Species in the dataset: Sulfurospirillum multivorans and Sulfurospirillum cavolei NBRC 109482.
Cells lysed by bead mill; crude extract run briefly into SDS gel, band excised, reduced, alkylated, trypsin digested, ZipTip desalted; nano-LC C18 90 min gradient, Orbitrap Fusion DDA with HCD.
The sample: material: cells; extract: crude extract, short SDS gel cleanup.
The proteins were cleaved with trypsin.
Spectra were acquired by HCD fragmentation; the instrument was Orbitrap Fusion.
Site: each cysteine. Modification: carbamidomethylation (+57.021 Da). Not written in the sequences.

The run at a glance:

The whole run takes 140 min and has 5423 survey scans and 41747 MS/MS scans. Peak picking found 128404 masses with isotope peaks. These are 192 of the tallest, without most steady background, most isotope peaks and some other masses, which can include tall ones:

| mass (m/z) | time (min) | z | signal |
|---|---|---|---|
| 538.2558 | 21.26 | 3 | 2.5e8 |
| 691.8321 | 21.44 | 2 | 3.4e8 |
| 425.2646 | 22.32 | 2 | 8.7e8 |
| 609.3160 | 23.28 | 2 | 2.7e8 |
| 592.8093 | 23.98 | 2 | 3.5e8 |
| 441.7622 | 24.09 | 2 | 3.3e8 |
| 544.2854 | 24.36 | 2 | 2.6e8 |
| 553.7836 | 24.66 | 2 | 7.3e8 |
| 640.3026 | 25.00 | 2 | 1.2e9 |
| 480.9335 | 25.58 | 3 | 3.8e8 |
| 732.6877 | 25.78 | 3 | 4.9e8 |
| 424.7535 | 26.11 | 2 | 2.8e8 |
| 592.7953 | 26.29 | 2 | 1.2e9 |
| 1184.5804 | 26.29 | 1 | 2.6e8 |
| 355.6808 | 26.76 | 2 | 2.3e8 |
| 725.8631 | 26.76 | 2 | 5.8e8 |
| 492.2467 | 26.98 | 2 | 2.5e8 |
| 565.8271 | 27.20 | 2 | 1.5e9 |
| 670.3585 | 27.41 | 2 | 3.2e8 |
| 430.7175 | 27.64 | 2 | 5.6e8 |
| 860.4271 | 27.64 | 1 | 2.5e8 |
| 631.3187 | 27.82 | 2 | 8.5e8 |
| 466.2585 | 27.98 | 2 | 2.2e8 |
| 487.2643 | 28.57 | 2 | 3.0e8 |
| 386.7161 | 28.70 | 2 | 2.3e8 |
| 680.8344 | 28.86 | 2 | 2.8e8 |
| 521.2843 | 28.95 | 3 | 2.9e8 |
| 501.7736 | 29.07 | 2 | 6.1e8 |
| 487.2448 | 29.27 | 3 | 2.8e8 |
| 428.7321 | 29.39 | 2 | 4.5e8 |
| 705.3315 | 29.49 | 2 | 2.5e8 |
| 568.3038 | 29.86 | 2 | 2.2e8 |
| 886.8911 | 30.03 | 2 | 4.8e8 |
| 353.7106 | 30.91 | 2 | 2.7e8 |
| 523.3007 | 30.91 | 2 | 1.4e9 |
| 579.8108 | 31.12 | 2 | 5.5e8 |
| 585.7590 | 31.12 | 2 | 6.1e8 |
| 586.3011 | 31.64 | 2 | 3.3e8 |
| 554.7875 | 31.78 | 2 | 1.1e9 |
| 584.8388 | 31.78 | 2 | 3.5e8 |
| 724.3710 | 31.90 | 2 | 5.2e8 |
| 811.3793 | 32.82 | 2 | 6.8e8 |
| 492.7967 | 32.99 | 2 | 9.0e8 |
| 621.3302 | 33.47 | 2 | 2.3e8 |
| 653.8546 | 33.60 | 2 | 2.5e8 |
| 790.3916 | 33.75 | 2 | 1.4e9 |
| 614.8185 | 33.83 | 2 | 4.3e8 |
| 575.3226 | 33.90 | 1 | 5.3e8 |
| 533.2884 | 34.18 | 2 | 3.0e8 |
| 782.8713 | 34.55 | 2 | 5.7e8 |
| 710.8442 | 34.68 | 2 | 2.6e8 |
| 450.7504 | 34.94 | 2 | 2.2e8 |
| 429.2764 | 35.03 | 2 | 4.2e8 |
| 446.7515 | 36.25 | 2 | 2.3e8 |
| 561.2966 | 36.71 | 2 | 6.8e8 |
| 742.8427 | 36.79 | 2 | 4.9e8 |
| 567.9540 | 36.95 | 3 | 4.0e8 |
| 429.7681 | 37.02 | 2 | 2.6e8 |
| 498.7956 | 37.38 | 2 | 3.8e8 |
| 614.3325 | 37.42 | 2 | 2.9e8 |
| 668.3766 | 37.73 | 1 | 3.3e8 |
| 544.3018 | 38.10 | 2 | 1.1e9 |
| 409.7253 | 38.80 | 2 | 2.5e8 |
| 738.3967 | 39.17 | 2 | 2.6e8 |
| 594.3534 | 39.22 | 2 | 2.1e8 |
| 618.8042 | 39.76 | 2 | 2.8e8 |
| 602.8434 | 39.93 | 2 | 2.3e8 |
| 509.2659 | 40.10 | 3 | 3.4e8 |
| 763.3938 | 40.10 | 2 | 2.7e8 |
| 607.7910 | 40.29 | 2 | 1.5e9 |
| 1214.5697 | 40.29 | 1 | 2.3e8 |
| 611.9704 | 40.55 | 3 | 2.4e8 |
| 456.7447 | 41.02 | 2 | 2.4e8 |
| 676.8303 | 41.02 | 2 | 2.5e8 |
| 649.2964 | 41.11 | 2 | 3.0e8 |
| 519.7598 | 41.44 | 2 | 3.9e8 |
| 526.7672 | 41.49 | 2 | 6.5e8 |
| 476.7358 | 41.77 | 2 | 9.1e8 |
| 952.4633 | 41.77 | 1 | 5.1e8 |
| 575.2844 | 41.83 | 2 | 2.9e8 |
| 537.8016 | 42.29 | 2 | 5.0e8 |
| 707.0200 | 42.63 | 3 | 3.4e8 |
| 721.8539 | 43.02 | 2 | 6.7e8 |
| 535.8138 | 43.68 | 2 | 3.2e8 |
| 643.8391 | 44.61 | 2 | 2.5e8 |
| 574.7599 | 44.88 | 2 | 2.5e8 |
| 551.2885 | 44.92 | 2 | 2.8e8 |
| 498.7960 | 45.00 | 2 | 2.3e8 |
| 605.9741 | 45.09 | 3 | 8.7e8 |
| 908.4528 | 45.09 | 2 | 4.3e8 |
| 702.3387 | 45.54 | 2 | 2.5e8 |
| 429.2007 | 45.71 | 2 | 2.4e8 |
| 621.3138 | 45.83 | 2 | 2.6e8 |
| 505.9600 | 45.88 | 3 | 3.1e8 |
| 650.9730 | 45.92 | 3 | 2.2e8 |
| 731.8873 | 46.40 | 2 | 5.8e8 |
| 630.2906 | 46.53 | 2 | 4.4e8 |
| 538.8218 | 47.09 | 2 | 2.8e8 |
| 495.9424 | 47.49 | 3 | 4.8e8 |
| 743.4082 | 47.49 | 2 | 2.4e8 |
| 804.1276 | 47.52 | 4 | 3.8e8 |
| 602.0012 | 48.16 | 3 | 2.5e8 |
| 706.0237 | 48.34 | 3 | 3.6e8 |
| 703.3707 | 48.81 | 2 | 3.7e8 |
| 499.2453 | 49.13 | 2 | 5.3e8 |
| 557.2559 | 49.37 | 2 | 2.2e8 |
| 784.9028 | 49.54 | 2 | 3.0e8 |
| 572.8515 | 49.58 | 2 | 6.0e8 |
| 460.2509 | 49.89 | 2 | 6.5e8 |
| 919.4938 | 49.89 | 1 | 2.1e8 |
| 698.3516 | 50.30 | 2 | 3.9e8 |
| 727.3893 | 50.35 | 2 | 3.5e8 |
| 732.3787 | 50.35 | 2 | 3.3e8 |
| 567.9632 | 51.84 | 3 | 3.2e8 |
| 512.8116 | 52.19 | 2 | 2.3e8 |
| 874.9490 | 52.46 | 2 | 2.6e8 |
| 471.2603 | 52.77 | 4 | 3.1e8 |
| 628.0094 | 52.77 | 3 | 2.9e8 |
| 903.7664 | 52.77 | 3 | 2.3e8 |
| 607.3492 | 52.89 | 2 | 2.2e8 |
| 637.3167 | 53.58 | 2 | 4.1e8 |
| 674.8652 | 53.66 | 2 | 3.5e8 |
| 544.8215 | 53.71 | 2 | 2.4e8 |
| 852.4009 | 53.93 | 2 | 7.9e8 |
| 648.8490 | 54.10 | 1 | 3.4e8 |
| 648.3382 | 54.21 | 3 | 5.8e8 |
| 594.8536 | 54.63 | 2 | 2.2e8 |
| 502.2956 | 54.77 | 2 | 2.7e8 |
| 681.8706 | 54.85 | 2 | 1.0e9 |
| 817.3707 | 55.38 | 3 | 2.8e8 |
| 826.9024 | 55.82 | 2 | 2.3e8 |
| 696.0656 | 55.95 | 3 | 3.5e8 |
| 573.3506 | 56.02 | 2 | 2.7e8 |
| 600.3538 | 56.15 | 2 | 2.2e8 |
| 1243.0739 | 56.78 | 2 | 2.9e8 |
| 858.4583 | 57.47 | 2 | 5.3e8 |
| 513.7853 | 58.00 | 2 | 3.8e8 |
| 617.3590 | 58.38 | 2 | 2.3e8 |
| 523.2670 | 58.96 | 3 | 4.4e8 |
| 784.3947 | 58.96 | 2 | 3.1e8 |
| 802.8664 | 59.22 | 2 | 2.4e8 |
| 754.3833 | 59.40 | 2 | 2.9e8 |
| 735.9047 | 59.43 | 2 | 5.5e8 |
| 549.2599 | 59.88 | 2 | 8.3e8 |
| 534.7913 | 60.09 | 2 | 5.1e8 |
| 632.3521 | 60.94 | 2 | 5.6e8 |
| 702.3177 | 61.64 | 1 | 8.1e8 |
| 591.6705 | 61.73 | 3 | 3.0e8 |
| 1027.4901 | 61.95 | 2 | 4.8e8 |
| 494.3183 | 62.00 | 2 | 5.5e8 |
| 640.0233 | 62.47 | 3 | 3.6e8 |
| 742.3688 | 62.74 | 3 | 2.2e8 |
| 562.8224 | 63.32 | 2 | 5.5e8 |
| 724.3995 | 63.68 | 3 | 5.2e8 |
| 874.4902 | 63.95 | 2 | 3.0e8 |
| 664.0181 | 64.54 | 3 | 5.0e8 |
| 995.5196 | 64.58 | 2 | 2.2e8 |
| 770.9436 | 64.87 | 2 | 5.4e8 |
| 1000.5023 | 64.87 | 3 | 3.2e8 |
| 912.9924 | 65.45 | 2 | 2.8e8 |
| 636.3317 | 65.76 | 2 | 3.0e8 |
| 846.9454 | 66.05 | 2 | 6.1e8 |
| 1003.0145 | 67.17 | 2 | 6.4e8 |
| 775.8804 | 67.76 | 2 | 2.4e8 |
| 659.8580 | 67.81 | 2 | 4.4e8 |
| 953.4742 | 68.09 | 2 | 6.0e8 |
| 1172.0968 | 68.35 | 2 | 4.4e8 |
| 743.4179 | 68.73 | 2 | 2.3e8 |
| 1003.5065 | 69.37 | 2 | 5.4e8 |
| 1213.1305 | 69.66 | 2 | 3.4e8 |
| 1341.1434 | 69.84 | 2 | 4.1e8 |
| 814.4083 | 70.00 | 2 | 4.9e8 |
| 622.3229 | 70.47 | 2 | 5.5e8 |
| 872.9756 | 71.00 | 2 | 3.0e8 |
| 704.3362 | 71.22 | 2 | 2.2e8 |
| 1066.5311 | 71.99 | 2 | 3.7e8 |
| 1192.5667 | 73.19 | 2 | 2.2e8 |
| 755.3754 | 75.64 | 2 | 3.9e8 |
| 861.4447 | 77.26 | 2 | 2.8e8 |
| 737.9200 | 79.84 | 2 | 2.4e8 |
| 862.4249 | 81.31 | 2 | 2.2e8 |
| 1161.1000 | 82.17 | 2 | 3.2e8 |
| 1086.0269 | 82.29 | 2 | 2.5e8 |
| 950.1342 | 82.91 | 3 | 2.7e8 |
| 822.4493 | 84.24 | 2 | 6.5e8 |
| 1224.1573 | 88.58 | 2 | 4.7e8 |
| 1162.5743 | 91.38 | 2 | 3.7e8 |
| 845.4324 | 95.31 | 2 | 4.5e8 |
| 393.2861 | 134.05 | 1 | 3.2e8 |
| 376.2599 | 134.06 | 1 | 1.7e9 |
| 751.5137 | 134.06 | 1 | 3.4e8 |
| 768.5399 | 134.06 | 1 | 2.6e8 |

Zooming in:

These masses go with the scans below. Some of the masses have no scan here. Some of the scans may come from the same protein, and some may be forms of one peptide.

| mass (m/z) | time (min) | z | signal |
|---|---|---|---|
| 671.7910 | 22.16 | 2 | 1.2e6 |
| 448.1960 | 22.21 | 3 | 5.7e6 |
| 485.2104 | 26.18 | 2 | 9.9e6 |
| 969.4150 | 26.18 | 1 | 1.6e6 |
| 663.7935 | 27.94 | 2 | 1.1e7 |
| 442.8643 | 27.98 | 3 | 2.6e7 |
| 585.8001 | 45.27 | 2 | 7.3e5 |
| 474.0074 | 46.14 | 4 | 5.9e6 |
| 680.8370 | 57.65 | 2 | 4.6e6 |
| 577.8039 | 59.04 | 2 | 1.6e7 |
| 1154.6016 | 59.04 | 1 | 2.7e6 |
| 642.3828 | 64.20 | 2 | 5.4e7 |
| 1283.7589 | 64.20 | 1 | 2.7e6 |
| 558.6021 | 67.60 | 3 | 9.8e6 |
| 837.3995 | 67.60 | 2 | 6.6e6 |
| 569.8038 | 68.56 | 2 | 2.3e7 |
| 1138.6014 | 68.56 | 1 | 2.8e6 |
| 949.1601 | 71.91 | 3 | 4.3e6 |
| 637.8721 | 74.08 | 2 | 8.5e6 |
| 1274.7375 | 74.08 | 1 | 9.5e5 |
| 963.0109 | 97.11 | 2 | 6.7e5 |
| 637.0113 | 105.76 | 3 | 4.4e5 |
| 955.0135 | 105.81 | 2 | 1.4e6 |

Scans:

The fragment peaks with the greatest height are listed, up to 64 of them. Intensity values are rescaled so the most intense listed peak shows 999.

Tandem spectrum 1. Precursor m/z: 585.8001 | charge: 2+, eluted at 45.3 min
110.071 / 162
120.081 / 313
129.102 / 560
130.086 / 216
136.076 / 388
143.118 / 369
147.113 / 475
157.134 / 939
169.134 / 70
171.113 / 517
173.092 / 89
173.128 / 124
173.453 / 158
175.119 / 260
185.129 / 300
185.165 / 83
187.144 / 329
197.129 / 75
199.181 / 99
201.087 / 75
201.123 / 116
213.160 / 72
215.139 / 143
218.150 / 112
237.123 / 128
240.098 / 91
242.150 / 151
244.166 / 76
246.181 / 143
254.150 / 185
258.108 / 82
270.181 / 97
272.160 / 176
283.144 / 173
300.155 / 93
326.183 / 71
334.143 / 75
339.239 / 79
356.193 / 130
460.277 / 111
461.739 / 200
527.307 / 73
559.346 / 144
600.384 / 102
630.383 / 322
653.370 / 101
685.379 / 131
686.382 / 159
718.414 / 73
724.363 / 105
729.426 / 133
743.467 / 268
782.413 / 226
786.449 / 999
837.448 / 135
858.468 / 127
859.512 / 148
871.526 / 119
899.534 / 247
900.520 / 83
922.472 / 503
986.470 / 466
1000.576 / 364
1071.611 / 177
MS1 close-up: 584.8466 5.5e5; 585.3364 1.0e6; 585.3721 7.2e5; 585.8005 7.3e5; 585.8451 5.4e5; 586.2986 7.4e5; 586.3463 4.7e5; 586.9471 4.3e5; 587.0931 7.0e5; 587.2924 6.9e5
Call: ALGM[Oxidation]EM[Oxidation]FLVK [0.99]
Source protein: inorganic diphosphatase (ppa1, A0AA86ALF2)
Ion assignments:
147.113: y1
246.181: y2
653.370: y5
782.413: y6
986.470: y8
185.129: b2
242.150: b3
129.102: y1-18
130.086: y1-17
718.414: y6-64
922.472: y8-64
157.134: a2
120.081: Imm-F

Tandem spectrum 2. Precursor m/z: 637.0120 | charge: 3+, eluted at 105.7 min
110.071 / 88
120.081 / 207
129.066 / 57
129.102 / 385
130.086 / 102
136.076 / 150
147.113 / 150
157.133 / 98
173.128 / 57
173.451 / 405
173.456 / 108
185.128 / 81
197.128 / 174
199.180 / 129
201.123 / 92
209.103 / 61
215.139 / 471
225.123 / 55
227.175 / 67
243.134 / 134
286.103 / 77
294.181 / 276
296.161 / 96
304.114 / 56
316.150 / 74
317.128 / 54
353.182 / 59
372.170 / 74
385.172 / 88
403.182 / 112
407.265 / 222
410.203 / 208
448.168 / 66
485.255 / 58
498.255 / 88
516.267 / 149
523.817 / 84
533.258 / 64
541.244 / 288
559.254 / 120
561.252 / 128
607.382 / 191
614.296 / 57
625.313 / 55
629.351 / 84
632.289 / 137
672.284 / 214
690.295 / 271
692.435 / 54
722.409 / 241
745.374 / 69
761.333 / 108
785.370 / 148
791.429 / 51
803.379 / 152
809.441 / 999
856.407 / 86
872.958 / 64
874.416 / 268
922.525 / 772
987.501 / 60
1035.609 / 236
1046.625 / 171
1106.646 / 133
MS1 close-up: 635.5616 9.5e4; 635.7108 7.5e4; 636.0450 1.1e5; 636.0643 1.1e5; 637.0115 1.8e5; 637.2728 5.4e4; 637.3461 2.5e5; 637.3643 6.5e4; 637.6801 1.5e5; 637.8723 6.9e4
Call: EIAGGMMLAILSDTVLFK [0.99]
Source protein: inorganic diphosphatase (ppa1, A0AA86ALF2)
Ion assignments:
147.113: y1
294.181: y2
407.265: y3
607.382: y5
722.409: y6
809.441: y7
922.525: y8
1035.609: y9
1106.646: y10
243.134: b2
559.254: b6
690.295: b7
803.379: b8
874.416: b9
987.501: b10
129.102: y1-18
130.086: y1-17
791.429: y7-18
225.123: b2-18
296.161: b3-18
353.182: b4-18
410.203: b5-18
541.244: b6-18
672.284: b7-18
785.370: b8-18
856.407: b9-18
215.139: a2
129.066: internal-AG
157.133: internal-IA-28
173.128: internal-LS-28
185.128: internal-IA
199.180: internal-IL-28
201.123: internal-LS
227.175: internal-IL
286.103: internal-SDT-18
304.114: internal-SDT
316.150: internal-LSD
317.128: internal-AGGM
403.182: internal-SDTV
120.081: Imm-F

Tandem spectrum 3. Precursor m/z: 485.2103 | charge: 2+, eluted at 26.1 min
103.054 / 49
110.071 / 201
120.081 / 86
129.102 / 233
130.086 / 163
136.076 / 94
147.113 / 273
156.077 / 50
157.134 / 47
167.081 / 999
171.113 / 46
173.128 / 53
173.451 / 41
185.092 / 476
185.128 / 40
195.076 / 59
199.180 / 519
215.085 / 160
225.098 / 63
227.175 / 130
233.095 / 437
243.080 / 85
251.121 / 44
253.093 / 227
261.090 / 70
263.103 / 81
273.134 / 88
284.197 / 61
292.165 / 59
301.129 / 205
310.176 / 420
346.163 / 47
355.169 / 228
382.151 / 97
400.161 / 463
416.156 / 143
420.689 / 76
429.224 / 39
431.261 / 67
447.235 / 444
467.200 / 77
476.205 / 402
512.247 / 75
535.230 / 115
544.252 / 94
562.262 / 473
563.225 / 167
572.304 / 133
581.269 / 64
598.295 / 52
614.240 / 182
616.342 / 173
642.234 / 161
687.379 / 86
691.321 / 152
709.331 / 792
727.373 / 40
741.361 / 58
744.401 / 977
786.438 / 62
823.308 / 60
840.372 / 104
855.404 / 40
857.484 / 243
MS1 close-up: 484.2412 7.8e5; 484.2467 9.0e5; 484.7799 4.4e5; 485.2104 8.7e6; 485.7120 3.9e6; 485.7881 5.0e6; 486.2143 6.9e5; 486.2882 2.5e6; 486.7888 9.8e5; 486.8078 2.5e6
Call: EMFDHYK [0.99]
Source protein: inorganic diphosphatase (ppa1, A0AA86ALF2)
Ion assignments:
147.113: y1
310.176: y2
447.235: y3
562.262: y4
709.331: y5
355.169: y5(2+)
840.372: y6
420.689: y6(2+)
261.090: b2
823.308: b6
129.102: y1-18
130.086: y1-17
292.165: y2-18
429.224: y3-18
544.252: y4-18
691.321: y5-18
346.163: y5-18(2+)
243.080: b2-18
642.234: b5-18
233.095: a2
476.205: parent-18(2+)
225.098: internal-DH-28
253.093: internal-DH
263.103: internal-FD
273.134: internal-HY-28
301.129: internal-HY
400.161: internal-FDH
416.156: internal-DHY
563.225: internal-FDHY
110.071: Imm-H
120.081: Imm-F
136.076: Imm-Y
Likely interfering peptide: ILGAGQGNIK (2+), giving b2 227.175, b3 284.197, y4 431.261, y6 616.342, y7 687.379, y8 744.401, y9 857.484

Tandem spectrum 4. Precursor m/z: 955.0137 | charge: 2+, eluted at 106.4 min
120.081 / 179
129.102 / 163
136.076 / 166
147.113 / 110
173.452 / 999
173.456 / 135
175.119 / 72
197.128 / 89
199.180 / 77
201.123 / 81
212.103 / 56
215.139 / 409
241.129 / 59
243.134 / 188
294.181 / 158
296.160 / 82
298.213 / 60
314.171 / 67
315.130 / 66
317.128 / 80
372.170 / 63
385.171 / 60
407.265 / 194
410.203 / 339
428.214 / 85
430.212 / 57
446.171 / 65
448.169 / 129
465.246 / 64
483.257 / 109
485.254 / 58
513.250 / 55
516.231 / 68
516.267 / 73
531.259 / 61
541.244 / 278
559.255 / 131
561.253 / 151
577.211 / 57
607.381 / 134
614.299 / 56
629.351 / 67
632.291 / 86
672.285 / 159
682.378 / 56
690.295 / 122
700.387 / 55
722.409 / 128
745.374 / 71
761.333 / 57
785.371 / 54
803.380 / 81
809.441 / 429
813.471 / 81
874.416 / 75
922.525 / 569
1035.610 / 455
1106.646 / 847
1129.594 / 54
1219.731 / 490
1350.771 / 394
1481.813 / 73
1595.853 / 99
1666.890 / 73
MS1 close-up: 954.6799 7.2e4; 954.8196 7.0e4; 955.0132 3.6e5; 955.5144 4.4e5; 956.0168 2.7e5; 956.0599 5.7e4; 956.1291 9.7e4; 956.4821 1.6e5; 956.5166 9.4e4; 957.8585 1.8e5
Same neutral mass as scan 2, at another charge. Recurring here: scan 2's y2, y3, y5, y6, y7, y8, y9 and y10.
Call: EIAGGMMLAILSDTVLFK [0.99]
Source protein: inorganic diphosphatase (ppa1, A0AA86ALF2)
Ion assignments:
147.113: y1
294.181: y2
407.265: y3
607.381: y5
722.409: y6
809.441: y7
922.525: y8
1035.610: y9
1106.646: y10
1219.731: y11
1350.771: y12
1481.813: y13
1595.853: y15
1666.890: y16
243.134: b2
314.171: b3
428.214: b5
559.255: b6
690.295: b7
803.380: b8
874.416: b9
129.102: y1-18
296.160: b3-18
410.203: b5-18
541.244: b6-18
672.285: b7-18
785.371: b8-18
215.139: a2
531.259: a6
201.123: internal-LS
298.213: internal-LAI
317.128: internal-AGGM
120.081: Imm-F

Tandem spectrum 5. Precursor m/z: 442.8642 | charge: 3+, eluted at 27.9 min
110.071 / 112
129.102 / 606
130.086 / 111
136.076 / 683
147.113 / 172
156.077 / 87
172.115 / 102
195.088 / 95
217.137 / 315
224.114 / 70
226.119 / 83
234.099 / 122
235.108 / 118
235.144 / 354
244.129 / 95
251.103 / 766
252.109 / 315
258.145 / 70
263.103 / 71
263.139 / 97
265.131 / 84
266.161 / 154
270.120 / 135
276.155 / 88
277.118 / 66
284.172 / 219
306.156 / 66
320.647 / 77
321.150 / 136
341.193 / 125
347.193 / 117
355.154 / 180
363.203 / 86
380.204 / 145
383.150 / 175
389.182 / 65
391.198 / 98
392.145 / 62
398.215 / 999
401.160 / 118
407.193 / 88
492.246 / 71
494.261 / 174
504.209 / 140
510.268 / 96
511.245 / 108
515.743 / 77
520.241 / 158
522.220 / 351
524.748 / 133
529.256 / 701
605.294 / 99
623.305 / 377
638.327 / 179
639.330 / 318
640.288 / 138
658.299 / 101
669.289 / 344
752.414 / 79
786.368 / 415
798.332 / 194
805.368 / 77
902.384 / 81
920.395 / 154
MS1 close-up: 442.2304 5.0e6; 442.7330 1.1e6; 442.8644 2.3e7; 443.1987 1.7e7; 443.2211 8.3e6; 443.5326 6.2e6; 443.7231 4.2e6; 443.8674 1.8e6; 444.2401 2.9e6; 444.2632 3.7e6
Call: DYKDFEMGGHK [0.99]
Source protein: inorganic diphosphatase (ppa1, A0AA86ALF2)
Ion assignments:
147.113: y1
284.172: y2
341.193: y3
398.215: y4
529.256: y5
265.131: y5(2+)
658.299: y6
805.368: y7
920.395: y8
524.748: y9(2+)
407.193: b3
522.220: b4
669.289: b5
798.332: b6
129.102: y1-18
130.086: y1-17
266.161: y2-18
380.204: y4-18
640.288: y6-18
320.647: y6-18(2+)
902.384: y8-18
515.743: y9-18(2+)
389.182: b3-18
504.209: b4-18
251.103: a2
195.088: internal-GH
235.108: internal-DF-28
244.129: internal-KD
252.109: internal-GGH
263.103: internal-DF
277.118: internal-FE
383.150: internal-MGGH
391.198: internal-KDF
392.145: internal-DFE
520.241: internal-KDFE
110.071: Imm-H
136.076: Imm-Y

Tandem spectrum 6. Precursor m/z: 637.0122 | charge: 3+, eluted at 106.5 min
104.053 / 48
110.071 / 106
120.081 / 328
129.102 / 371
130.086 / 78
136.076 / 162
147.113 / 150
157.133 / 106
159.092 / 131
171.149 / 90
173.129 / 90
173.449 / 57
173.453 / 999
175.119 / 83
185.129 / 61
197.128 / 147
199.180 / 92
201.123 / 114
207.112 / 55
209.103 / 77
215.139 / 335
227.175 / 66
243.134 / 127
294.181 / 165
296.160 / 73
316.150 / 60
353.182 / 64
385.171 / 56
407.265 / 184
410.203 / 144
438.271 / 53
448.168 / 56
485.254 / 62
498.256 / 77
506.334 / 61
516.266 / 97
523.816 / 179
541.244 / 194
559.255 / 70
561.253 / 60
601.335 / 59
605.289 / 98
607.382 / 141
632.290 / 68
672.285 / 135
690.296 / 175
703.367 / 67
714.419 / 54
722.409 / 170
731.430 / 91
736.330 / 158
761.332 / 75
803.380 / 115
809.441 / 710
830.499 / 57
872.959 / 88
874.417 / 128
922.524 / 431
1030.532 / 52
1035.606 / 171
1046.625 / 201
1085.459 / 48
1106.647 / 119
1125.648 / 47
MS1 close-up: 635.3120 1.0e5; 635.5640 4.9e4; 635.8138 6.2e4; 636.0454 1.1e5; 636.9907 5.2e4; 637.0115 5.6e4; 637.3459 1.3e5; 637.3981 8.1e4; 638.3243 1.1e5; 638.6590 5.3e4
Same precursor as scan 2. The peaks in common include scan 2's y2, y3, y5, y6, y7, y8, y9 and y10.
Call: EIAGGMMLAILSDTVLFK [0.99]
Source protein: inorganic diphosphatase (ppa1, A0AA86ALF2)
Ion assignments:
147.113: y1
294.181: y2
407.265: y3
506.334: y4
607.382: y5
722.409: y6
809.441: y7
922.524: y8
1035.606: y9
1106.647: y10
243.134: b2
559.255: b6
690.296: b7
803.380: b8
874.417: b9
129.102: y1-18
130.086: y1-17
296.160: b3-18
353.182: b4-18
410.203: b5-18
541.244: b6-18
672.285: b7-18
215.139: a2
157.133: internal-IA-28
173.129: internal-LS-28
185.129: internal-IA
199.180: internal-IL-28
201.123: internal-LS
227.175: internal-IL
316.150: internal-LSD
104.053: Imm-M
120.081: Imm-F
Likely interfering peptide: NPIIYLIDSFMDASGQK (3+), giving b4 438.271, b5 601.335, y6 605.289, b6 714.419, y7 736.330, y10 1085.459

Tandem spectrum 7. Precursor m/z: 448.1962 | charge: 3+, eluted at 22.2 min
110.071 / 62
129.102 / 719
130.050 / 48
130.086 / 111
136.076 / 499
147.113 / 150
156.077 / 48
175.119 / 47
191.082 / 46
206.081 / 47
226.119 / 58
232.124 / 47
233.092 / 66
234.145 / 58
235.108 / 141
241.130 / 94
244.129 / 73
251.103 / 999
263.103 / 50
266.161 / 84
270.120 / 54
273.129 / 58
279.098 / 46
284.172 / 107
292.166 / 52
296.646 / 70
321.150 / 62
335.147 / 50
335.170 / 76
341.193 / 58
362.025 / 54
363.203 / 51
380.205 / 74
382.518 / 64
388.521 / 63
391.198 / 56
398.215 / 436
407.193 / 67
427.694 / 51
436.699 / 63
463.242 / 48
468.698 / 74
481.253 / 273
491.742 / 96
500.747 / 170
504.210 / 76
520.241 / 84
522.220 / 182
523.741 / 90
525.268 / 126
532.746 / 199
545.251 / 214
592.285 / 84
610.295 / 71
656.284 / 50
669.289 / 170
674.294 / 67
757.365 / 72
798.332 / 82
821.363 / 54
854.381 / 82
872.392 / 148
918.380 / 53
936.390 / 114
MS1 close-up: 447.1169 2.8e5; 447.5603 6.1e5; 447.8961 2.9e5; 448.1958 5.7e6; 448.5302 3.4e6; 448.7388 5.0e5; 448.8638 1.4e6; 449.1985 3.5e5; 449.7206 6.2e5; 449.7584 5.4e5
Relative to scan 5, the neutral mass is about 16.00 Da heavier. Shared peaks include scan 5's b3, b4, b5, b6, y1, y2, y3 and y4. Moved by the same mass, divided by the ion's charge: scan 5's y5 to 545.251, y5(2+) to 273.129, y6 to 674.294, y7 to 821.363, y8 to 936.390.
Call: DYKDFEM[Oxidation]GGHK [0.99]
Source protein: inorganic diphosphatase (ppa1, A0AA86ALF2)
Ion assignments:
147.113: y1
284.172: y2
341.193: y3
398.215: y4
545.251: y5
273.129: y5(2+)
674.294: y6
821.363: y7
936.390: y8
468.698: y8(2+)
532.746: y9(2+)
279.098: b2
407.193: b3
522.220: b4
669.289: b5
335.147: b5(2+)
798.332: b6
129.102: y1-18
130.086: y1-17
266.161: y2-18
380.205: y4-18
481.253: y5-64
241.130: y5-64(2+)
610.295: y6-64
656.284: y6-18
757.365: y7-64
872.392: y8-64
918.380: y8-18
436.699: y8-64(2+)
500.747: y9-64(2+)
523.741: y9-18(2+)
504.210: b4-18
251.103: a2
235.108: internal-DF-28
244.129: internal-KD
263.103: internal-DF
292.166: internal-YK
391.198: internal-KDF
520.241: internal-KDFE
110.071: Imm-H
136.076: Imm-Y

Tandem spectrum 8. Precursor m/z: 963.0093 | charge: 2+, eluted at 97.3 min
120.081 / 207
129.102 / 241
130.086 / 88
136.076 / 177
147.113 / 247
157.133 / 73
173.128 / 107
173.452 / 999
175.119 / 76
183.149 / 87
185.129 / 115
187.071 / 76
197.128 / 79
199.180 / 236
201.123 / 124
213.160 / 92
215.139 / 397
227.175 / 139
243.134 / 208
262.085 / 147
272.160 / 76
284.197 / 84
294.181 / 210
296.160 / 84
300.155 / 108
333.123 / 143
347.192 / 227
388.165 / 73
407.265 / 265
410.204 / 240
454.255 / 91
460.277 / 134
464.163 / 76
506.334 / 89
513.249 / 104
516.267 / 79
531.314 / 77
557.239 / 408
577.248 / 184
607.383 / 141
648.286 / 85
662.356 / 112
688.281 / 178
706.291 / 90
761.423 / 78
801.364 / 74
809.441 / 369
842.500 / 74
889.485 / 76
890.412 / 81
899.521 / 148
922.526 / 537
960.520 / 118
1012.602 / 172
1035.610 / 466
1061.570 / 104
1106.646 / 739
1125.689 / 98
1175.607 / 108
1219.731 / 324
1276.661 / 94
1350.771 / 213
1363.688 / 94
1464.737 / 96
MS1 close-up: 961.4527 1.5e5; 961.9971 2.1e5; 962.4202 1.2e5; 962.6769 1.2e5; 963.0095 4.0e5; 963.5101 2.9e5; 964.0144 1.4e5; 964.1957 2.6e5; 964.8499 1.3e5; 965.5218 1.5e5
Relative to scan 6, this peptide measures about 15.99 Da heavier. Shared peaks include scan 6's y2, y3, y4, y5, y7, y8, y9 and y10. Moved by the same mass: scan 6's b7 to 706.291, b9 to 890.412.
Call: EIAGGM[Oxidation]MLAILSDTVLFK [0.99]
Source protein: inorganic diphosphatase (ppa1, A0AA86ALF2)
Ion assignments:
147.113: y1
294.181: y2
407.265: y3
506.334: y4
607.383: y5
809.441: y7
922.526: y8
1035.610: y9
1106.646: y10
1219.731: y11
1350.771: y12
243.134: b2
706.291: b7
890.412: b9
129.102: y1-18
130.086: y1-17
889.485: y17-18(2+)
296.160: b3-18
410.204: b5-18
557.239: b6-18
688.281: b7-18
801.364: b8-18
215.139: a2
157.133: internal-IA-28
173.128: internal-LS-28
185.129: internal-IA
201.123: internal-LS
213.160: internal-VL
262.085: internal-GGM[Oxidation]
333.123: internal-AGGM[Oxidation]
120.081: Imm-F
Likely interfering peptide: LISSDKVVGIIGELTSTNTAQVMAIAEK (3+), giving b2 227.175, y3 347.192, y4 460.277, b5 516.267, y5 531.314, y6 662.356, y7 761.423, b8 842.500, b9 899.521, y9 960.520, b10 1012.602, y10 1061.570, b11 1125.689, y11 1175.607, y12 1276.661, y13 1363.688, y14 1464.737

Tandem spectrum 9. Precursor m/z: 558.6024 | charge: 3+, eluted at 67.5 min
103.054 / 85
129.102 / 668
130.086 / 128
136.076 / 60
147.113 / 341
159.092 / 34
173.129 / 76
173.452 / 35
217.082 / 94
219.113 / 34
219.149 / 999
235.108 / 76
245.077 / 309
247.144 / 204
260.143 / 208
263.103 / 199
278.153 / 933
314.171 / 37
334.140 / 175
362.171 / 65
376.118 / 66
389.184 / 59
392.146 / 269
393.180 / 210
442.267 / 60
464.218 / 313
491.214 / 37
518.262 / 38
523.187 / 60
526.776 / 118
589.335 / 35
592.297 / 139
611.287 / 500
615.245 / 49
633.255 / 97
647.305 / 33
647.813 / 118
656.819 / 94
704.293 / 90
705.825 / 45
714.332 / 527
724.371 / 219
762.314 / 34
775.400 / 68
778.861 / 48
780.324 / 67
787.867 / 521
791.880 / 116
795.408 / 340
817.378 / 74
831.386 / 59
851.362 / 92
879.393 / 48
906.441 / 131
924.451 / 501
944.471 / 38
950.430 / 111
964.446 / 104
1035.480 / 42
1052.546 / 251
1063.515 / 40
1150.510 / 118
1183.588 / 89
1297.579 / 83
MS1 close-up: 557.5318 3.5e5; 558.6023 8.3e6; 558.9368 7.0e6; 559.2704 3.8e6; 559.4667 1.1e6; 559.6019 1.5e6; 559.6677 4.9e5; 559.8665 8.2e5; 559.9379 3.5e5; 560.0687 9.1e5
Call: VFDEMKEALFADMK [0.99]
Source protein: inorganic diphosphatase (ppa1, A0AA86ALF2)
Ion assignments:
147.113: y1
278.153: y2
393.180: y3
464.218: y4
611.287: y5
724.371: y6
795.408: y7
924.451: y8
1052.546: y9
526.776: y9(2+)
1183.588: y10
592.297: y10(2+)
656.819: y11(2+)
714.332: y12(2+)
787.867: y13(2+)
247.144: b2
362.171: b3
491.214: b4
879.393: b7
950.430: b8
1063.515: b9
129.102: y1-18
130.086: y1-17
260.143: y2-18
906.441: y8-18
518.262: y9-17(2+)
647.813: y11-18(2+)
705.825: y12-17(2+)
778.861: y13-18(2+)
219.149: a2
217.082: internal-DE-28
219.113: internal-FA
235.108: internal-FD-28
245.077: internal-DE
263.103: internal-FD
314.171: internal-EAL
334.140: internal-FAD
376.118: internal-DEM
389.184: internal-EMK
392.146: internal-FDE
442.267: internal-KEAL
523.187: internal-FDEM

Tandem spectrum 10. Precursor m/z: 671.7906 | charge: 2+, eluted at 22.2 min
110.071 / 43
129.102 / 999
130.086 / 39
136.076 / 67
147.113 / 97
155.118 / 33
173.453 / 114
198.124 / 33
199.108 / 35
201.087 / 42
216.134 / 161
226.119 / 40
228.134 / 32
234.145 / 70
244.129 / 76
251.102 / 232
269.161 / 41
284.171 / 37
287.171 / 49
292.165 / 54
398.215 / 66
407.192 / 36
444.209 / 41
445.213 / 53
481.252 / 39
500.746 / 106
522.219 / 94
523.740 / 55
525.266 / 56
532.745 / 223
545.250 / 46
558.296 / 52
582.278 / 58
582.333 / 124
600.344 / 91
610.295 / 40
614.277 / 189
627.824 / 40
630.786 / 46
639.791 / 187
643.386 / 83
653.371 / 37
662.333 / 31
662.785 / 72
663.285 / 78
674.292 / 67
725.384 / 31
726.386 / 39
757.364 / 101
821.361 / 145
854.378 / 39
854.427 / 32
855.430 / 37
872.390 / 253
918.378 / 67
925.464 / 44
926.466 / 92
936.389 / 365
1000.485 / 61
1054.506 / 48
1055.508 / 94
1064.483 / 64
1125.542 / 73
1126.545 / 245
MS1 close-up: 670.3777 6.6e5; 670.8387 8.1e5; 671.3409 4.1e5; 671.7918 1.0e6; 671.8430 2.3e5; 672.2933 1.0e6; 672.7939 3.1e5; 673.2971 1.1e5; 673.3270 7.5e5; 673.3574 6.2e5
Same neutral mass as scan 7, in a different charge state and at about the same time. Shared peaks include scan 7's y1, y2, y4, y5, y6, y7, y8 and y9(2+).
Call: DYKDFEM[Oxidation]GGHK [0.99]
Source protein: inorganic diphosphatase (ppa1, A0AA86ALF2)
Ion assignments:
147.113: y1
284.171: y2
398.215: y4
545.250: y5
674.292: y6
821.361: y7
936.389: y8
1064.483: y9
532.745: y9(2+)
614.277: y10(2+)
407.192: b3
522.219: b4
129.102: y1-18
130.086: y1-17
481.252: y5-64
610.295: y6-64
757.364: y7-64
872.390: y8-64
918.378: y8-18
1000.485: y9-64
500.746: y9-64(2+)
523.740: y9-18(2+)
582.278: y10-64(2+)
251.102: a2
639.791: parent-64(2+)
662.785: parent-18(2+)
110.071: Imm-H
136.076: Imm-Y
663.285: parent-18(2+) iso1
Likely interfering peptide: SKAEAESLYQSK (2+), giving b2 216.134, y2 234.145, b3 287.171, y4 525.266, y6 725.384, y7 854.427, y8 925.464, y9 1054.506, y10 1125.542

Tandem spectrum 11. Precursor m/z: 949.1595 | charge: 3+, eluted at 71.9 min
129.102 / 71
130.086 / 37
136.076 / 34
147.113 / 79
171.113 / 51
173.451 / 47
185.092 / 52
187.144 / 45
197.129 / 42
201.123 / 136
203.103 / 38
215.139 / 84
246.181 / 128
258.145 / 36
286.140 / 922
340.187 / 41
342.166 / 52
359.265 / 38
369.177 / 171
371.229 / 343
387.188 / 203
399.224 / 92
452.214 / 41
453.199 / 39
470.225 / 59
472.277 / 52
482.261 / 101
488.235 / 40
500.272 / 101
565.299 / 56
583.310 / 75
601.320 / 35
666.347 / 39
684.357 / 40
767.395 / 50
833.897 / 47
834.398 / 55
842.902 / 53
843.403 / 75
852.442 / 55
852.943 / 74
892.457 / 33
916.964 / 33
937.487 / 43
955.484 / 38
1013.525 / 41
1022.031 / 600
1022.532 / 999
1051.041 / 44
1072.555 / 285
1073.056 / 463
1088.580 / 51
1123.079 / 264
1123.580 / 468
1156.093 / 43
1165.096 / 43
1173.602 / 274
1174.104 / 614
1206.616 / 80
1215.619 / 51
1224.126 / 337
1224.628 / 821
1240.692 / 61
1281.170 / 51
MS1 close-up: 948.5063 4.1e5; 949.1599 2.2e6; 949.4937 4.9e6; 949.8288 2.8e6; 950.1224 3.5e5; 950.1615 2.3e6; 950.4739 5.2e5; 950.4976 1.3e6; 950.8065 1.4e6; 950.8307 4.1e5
Call: LGDITTTTPLECWIRPVGCTNTIVK [0.99]
Source protein: inorganic diphosphatase (ppa1, A0AA86ALF2)
Ion assignments:
147.113: y1
246.181: y2
359.265: y3
892.457: y8
1088.580: y10
852.442: y14(2+)
916.964: y15(2+)
1022.031: y17(2+)
1072.555: y18(2+)
1123.079: y19(2+)
1173.602: y20(2+)
1224.126: y21(2+)
171.113: b2
286.140: b3
399.224: b4
500.272: b5
601.320: b6
129.102: y1-18
130.086: y1-17
1013.525: y17-17(2+)
1165.096: y20-17(2+)
1215.619: y21-17(2+)
482.261: b5-18
583.310: b6-18
684.357: b7-18
258.145: a3
371.229: a4
472.277: a5
340.187: internal-PLE
387.188: internal-GDIT
852.943: y14(2+) iso1
1022.532: y17(2+) iso1
1073.056: y18(2+) iso1
1123.580: y19(2+) iso1
1174.104: y20(2+) iso1
1224.628: y21(2+) iso1

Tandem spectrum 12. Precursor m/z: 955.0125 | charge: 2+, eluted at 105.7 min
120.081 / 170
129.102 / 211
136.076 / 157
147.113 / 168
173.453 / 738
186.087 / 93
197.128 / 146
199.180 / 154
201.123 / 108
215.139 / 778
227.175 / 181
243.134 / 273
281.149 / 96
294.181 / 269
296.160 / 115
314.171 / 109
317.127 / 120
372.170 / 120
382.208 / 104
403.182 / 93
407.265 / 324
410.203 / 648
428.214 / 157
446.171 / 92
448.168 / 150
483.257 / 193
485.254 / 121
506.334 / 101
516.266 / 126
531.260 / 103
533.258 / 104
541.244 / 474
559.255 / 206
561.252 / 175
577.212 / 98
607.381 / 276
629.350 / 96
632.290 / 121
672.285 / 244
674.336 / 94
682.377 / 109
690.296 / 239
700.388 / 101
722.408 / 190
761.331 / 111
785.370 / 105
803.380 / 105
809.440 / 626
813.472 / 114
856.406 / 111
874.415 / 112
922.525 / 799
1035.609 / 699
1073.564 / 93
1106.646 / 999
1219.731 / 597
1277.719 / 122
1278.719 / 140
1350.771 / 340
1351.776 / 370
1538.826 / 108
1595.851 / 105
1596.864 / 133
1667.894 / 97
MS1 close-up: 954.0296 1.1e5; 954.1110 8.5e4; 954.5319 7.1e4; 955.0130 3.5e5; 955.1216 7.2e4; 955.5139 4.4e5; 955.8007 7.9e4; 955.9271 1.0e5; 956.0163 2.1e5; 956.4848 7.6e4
The same precursor as scan 4. The peaks in common include scan 4's y6, y7, y8, y9, y10, y11, y12 and y15.
Call: EIAGGMMLAILSDTVLFK [0.99]
Source protein: inorganic diphosphatase (ppa1, A0AA86ALF2)
Ion assignments:
147.113: y1
294.181: y2
407.265: y3
506.334: y4
607.381: y5
722.408: y6
809.440: y7
922.525: y8
1035.609: y9
1106.646: y10
1219.731: y11
1350.771: y12
1538.826: y14
1595.851: y15
243.134: b2
314.171: b3
428.214: b5
559.255: b6
690.296: b7
803.380: b8
874.415: b9
129.102: y1-18
296.160: b3-18
410.203: b5-18
541.244: b6-18
672.285: b7-18
785.370: b8-18
856.406: b9-18
215.139: a2
531.260: a6
186.087: internal-AGG
199.180: internal-IL-28
201.123: internal-LS
227.175: internal-IL
317.127: internal-AGGM
403.182: internal-SDTV
120.081: Imm-F
1351.776: y12 iso1
1596.864: y15 iso1

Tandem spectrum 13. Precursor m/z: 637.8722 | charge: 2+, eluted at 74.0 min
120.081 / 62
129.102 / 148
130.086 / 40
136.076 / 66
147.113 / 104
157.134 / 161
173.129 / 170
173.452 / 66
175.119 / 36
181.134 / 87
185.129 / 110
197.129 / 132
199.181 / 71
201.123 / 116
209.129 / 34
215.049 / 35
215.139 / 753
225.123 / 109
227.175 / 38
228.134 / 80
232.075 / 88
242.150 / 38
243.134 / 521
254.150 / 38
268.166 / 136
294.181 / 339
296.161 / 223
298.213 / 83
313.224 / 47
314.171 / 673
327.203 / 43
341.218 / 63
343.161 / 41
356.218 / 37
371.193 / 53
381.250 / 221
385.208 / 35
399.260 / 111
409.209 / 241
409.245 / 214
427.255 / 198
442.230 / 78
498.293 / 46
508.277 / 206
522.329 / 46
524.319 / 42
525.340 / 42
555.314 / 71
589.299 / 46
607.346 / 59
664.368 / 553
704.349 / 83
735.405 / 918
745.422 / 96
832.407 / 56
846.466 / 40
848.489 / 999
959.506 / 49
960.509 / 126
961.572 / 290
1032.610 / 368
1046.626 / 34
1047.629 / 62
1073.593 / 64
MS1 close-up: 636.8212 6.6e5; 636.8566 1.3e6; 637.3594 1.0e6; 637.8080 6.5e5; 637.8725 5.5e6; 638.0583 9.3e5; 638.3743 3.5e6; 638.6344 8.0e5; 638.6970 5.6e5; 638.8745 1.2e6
Call: ELAIIAGVVDFK [0.99]
Source protein: inorganic diphosphatase (ppa1, A0AA86ALF2)
Ion assignments:
147.113: y1
294.181: y2
409.209: y3
508.277: y4
607.346: y5
664.368: y6
735.405: y7
848.489: y8
961.572: y9
1032.610: y10
243.134: b2
314.171: b3
427.255: b4
129.102: y1-18
130.086: y1-17
225.123: b2-18
296.161: b3-18
409.245: b4-18
522.329: b5-18
215.139: a2
399.260: a4
157.134: internal-LA-28
185.129: internal-LA
199.181: internal-II-28
227.175: internal-II
228.134: internal-AGV
242.150: internal-IAG
298.213: internal-LAI
327.203: internal-AGVV
341.218: internal-IAGV
371.193: internal-GVVD
120.081: Imm-F

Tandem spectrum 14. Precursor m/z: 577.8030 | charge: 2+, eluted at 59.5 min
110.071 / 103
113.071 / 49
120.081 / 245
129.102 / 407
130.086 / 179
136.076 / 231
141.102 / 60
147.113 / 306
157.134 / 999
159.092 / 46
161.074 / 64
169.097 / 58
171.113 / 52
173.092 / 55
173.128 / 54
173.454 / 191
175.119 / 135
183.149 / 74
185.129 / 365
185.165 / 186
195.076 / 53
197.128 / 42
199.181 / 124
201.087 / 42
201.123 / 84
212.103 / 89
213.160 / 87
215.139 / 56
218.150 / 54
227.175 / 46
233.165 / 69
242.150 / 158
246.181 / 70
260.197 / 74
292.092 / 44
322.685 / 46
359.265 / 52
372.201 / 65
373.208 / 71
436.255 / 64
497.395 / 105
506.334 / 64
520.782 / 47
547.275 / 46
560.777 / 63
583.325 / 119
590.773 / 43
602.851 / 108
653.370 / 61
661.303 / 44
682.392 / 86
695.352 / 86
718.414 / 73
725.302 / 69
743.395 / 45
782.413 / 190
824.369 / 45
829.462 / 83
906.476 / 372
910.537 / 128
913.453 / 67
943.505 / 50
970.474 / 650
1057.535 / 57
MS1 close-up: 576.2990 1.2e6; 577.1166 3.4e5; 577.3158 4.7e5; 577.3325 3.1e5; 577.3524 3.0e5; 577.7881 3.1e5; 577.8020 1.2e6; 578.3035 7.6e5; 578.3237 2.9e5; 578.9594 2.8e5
Relative to scan 1, the neutral mass is about 15.99 Da lighter. Shared peaks include that scan's b2, b3, y1, y2, y5 and y6. Shifted by that mass: that scan's y8 to 970.474.
Call: ALGMEM[Oxidation]FLVK [0.99]
Source protein: inorganic diphosphatase (ppa1, A0AA86ALF2)
Ion assignments:
147.113: y1
246.181: y2
359.265: y3
506.334: y4
653.370: y5
782.413: y6
913.453: y7
970.474: y8
185.129: b2
242.150: b3
129.102: y1-18
130.086: y1-17
718.414: y6-64
906.476: y8-64
157.134: a2
171.113: internal-LG
185.165: internal-LV-28
213.160: internal-LV
120.081: Imm-F

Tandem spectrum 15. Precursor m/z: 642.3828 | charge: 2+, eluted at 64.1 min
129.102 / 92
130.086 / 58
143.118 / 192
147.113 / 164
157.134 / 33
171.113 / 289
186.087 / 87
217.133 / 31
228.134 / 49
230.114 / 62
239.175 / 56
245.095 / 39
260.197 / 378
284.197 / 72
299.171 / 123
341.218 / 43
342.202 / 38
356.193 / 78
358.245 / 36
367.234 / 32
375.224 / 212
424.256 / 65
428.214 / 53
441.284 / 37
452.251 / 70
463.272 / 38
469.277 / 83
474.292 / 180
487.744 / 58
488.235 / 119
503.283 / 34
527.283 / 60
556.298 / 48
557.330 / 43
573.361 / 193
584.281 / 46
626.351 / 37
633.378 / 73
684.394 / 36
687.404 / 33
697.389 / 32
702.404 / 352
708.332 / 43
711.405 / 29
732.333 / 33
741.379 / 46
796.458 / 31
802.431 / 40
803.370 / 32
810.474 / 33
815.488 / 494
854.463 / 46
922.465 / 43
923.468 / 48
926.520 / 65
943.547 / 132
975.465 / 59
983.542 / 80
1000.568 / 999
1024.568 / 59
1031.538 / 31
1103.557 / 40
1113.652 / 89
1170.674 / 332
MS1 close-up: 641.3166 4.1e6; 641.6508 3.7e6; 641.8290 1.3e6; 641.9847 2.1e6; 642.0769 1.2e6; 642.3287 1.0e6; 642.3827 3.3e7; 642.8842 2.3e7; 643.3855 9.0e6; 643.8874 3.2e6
Call: IGIGQLEVVDLK [0.99]
Source protein: inorganic diphosphatase (ppa1, A0AA86ALF2)
Ion assignments:
147.113: y1
260.197: y2
375.224: y3
474.292: y4
573.361: y5
702.404: y6
815.488: y7
943.547: y8
1000.568: y9
1113.652: y10
557.330: y10(2+)
1170.674: y11
171.113: b2
284.197: b3
341.218: b4
469.277: b5
711.405: b7
810.474: b8
1024.568: b10
129.102: y1-18
130.086: y1-17
684.394: y6-18
926.520: y8-17
463.272: y8-18(2+)
983.542: y9-17
452.251: b5-17
143.118: a2
441.284: a5
633.378: parent-18(2+)
186.087: internal-GQ
228.134: internal-GIG
299.171: internal-IGQ
342.202: internal-LEV
356.193: internal-GIGQ
428.214: internal-GQLE

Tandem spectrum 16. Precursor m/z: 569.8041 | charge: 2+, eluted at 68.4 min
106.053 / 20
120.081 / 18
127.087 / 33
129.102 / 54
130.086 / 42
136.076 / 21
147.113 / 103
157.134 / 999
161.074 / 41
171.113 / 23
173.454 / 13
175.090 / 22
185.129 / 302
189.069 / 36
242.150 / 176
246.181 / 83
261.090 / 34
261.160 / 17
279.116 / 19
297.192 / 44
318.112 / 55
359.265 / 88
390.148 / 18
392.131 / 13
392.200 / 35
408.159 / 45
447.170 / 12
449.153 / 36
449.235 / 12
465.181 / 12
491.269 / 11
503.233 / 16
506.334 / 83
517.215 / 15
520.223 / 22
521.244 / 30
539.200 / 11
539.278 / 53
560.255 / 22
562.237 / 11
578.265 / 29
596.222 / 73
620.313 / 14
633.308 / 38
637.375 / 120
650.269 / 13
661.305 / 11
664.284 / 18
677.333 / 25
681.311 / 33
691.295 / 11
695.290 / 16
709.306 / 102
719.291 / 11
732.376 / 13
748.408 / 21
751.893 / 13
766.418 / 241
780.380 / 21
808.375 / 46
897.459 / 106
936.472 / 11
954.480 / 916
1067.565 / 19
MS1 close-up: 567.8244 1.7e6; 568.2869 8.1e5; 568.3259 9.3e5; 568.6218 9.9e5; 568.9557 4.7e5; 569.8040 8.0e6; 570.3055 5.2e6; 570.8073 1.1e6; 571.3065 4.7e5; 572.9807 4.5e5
Compared with scan 14, the neutral mass is about 16.00 Da lighter. Shared peaks include scan 14's b2, b3, y1, y2, y3 and y4. Shifted by that mass: scan 14's y5 to 637.375, y6 to 766.418, y7 to 897.459, y8 to 954.480.
Call: ALGMEMFLVK [0.99]
Source protein: inorganic diphosphatase (ppa1, A0AA86ALF2)
Ion assignments:
147.113: y1
246.181: y2
359.265: y3
506.334: y4
637.375: y5
766.418: y6
897.459: y7
449.235: y7(2+)
954.480: y8
1067.565: y9
185.129: b2
242.150: b3
129.102: y1-18
130.086: y1-17
748.408: y6-18
936.472: y8-18
157.134: a2
161.074: internal-GM-28
171.113: internal-LG
189.069: internal-GM
261.090: internal-ME
261.160: internal-FL
279.116: internal-MF
318.112: internal-GME
390.148: internal-EMF-18
392.131: internal-MEM
392.200: internal-MFL
408.159: internal-EMF
449.153: internal-GMEM
491.269: internal-MFLV
521.244: internal-EMFL
539.200: internal-MEMF
120.081: Imm-F

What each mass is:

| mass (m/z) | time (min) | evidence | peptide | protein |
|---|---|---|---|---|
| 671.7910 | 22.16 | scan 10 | DYKDFEM[Oxidation]GGHK | ppa1 |
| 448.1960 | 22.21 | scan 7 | DYKDFEM[Oxidation]GGHK | ppa1 |
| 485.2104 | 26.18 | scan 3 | EMFDHYK | ppa1 |
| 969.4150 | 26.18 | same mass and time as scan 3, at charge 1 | EMFDHYK | ppa1 |
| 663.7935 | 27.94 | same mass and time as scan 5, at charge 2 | DYKDFEMGGHK | ppa1 |
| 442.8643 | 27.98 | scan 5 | DYKDFEMGGHK | ppa1 |
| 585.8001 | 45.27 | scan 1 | ALGM[Oxidation]EM[Oxidation]FLVK | ppa1 |
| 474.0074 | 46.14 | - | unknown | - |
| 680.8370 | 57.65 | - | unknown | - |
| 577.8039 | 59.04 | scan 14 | ALGMEM[Oxidation]FLVK | ppa1 |
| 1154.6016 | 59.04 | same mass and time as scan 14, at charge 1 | ALGMEM[Oxidation]FLVK | ppa1 |
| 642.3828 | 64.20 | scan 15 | IGIGQLEVVDLK | ppa1 |
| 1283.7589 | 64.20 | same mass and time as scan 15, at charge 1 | IGIGQLEVVDLK | ppa1 |
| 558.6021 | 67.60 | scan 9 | VFDEMKEALFADMK | ppa1 |
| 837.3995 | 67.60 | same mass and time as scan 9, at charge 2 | VFDEMKEALFADMK | ppa1 |
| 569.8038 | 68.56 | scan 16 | ALGMEMFLVK | ppa1 |
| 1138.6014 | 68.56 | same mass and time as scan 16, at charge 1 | ALGMEMFLVK | ppa1 |
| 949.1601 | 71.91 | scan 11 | LGDITTTTPLECWIRPVGCTNTIVK | ppa1 |
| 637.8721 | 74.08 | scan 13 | ELAIIAGVVDFK | ppa1 |
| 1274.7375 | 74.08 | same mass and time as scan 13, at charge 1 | ELAIIAGVVDFK | ppa1 |
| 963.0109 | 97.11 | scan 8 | EIAGGM[Oxidation]MLAILSDTVLFK | ppa1 |
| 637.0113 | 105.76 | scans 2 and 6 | EIAGGMMLAILSDTVLFK | ppa1 |
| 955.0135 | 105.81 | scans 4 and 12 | EIAGGMMLAILSDTVLFK | ppa1 |

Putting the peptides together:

- Scans 1, 2, 3, 4, 5, 6, 7, 8, 9, 10, 11, 12, 13, 14, 15 and 16: 8 peptides of inorganic diphosphatase (ppa1, A0AA86ALF2). These scans cover residues 97-128, 134-151, 165-186 and 201-237 of its 305 residues.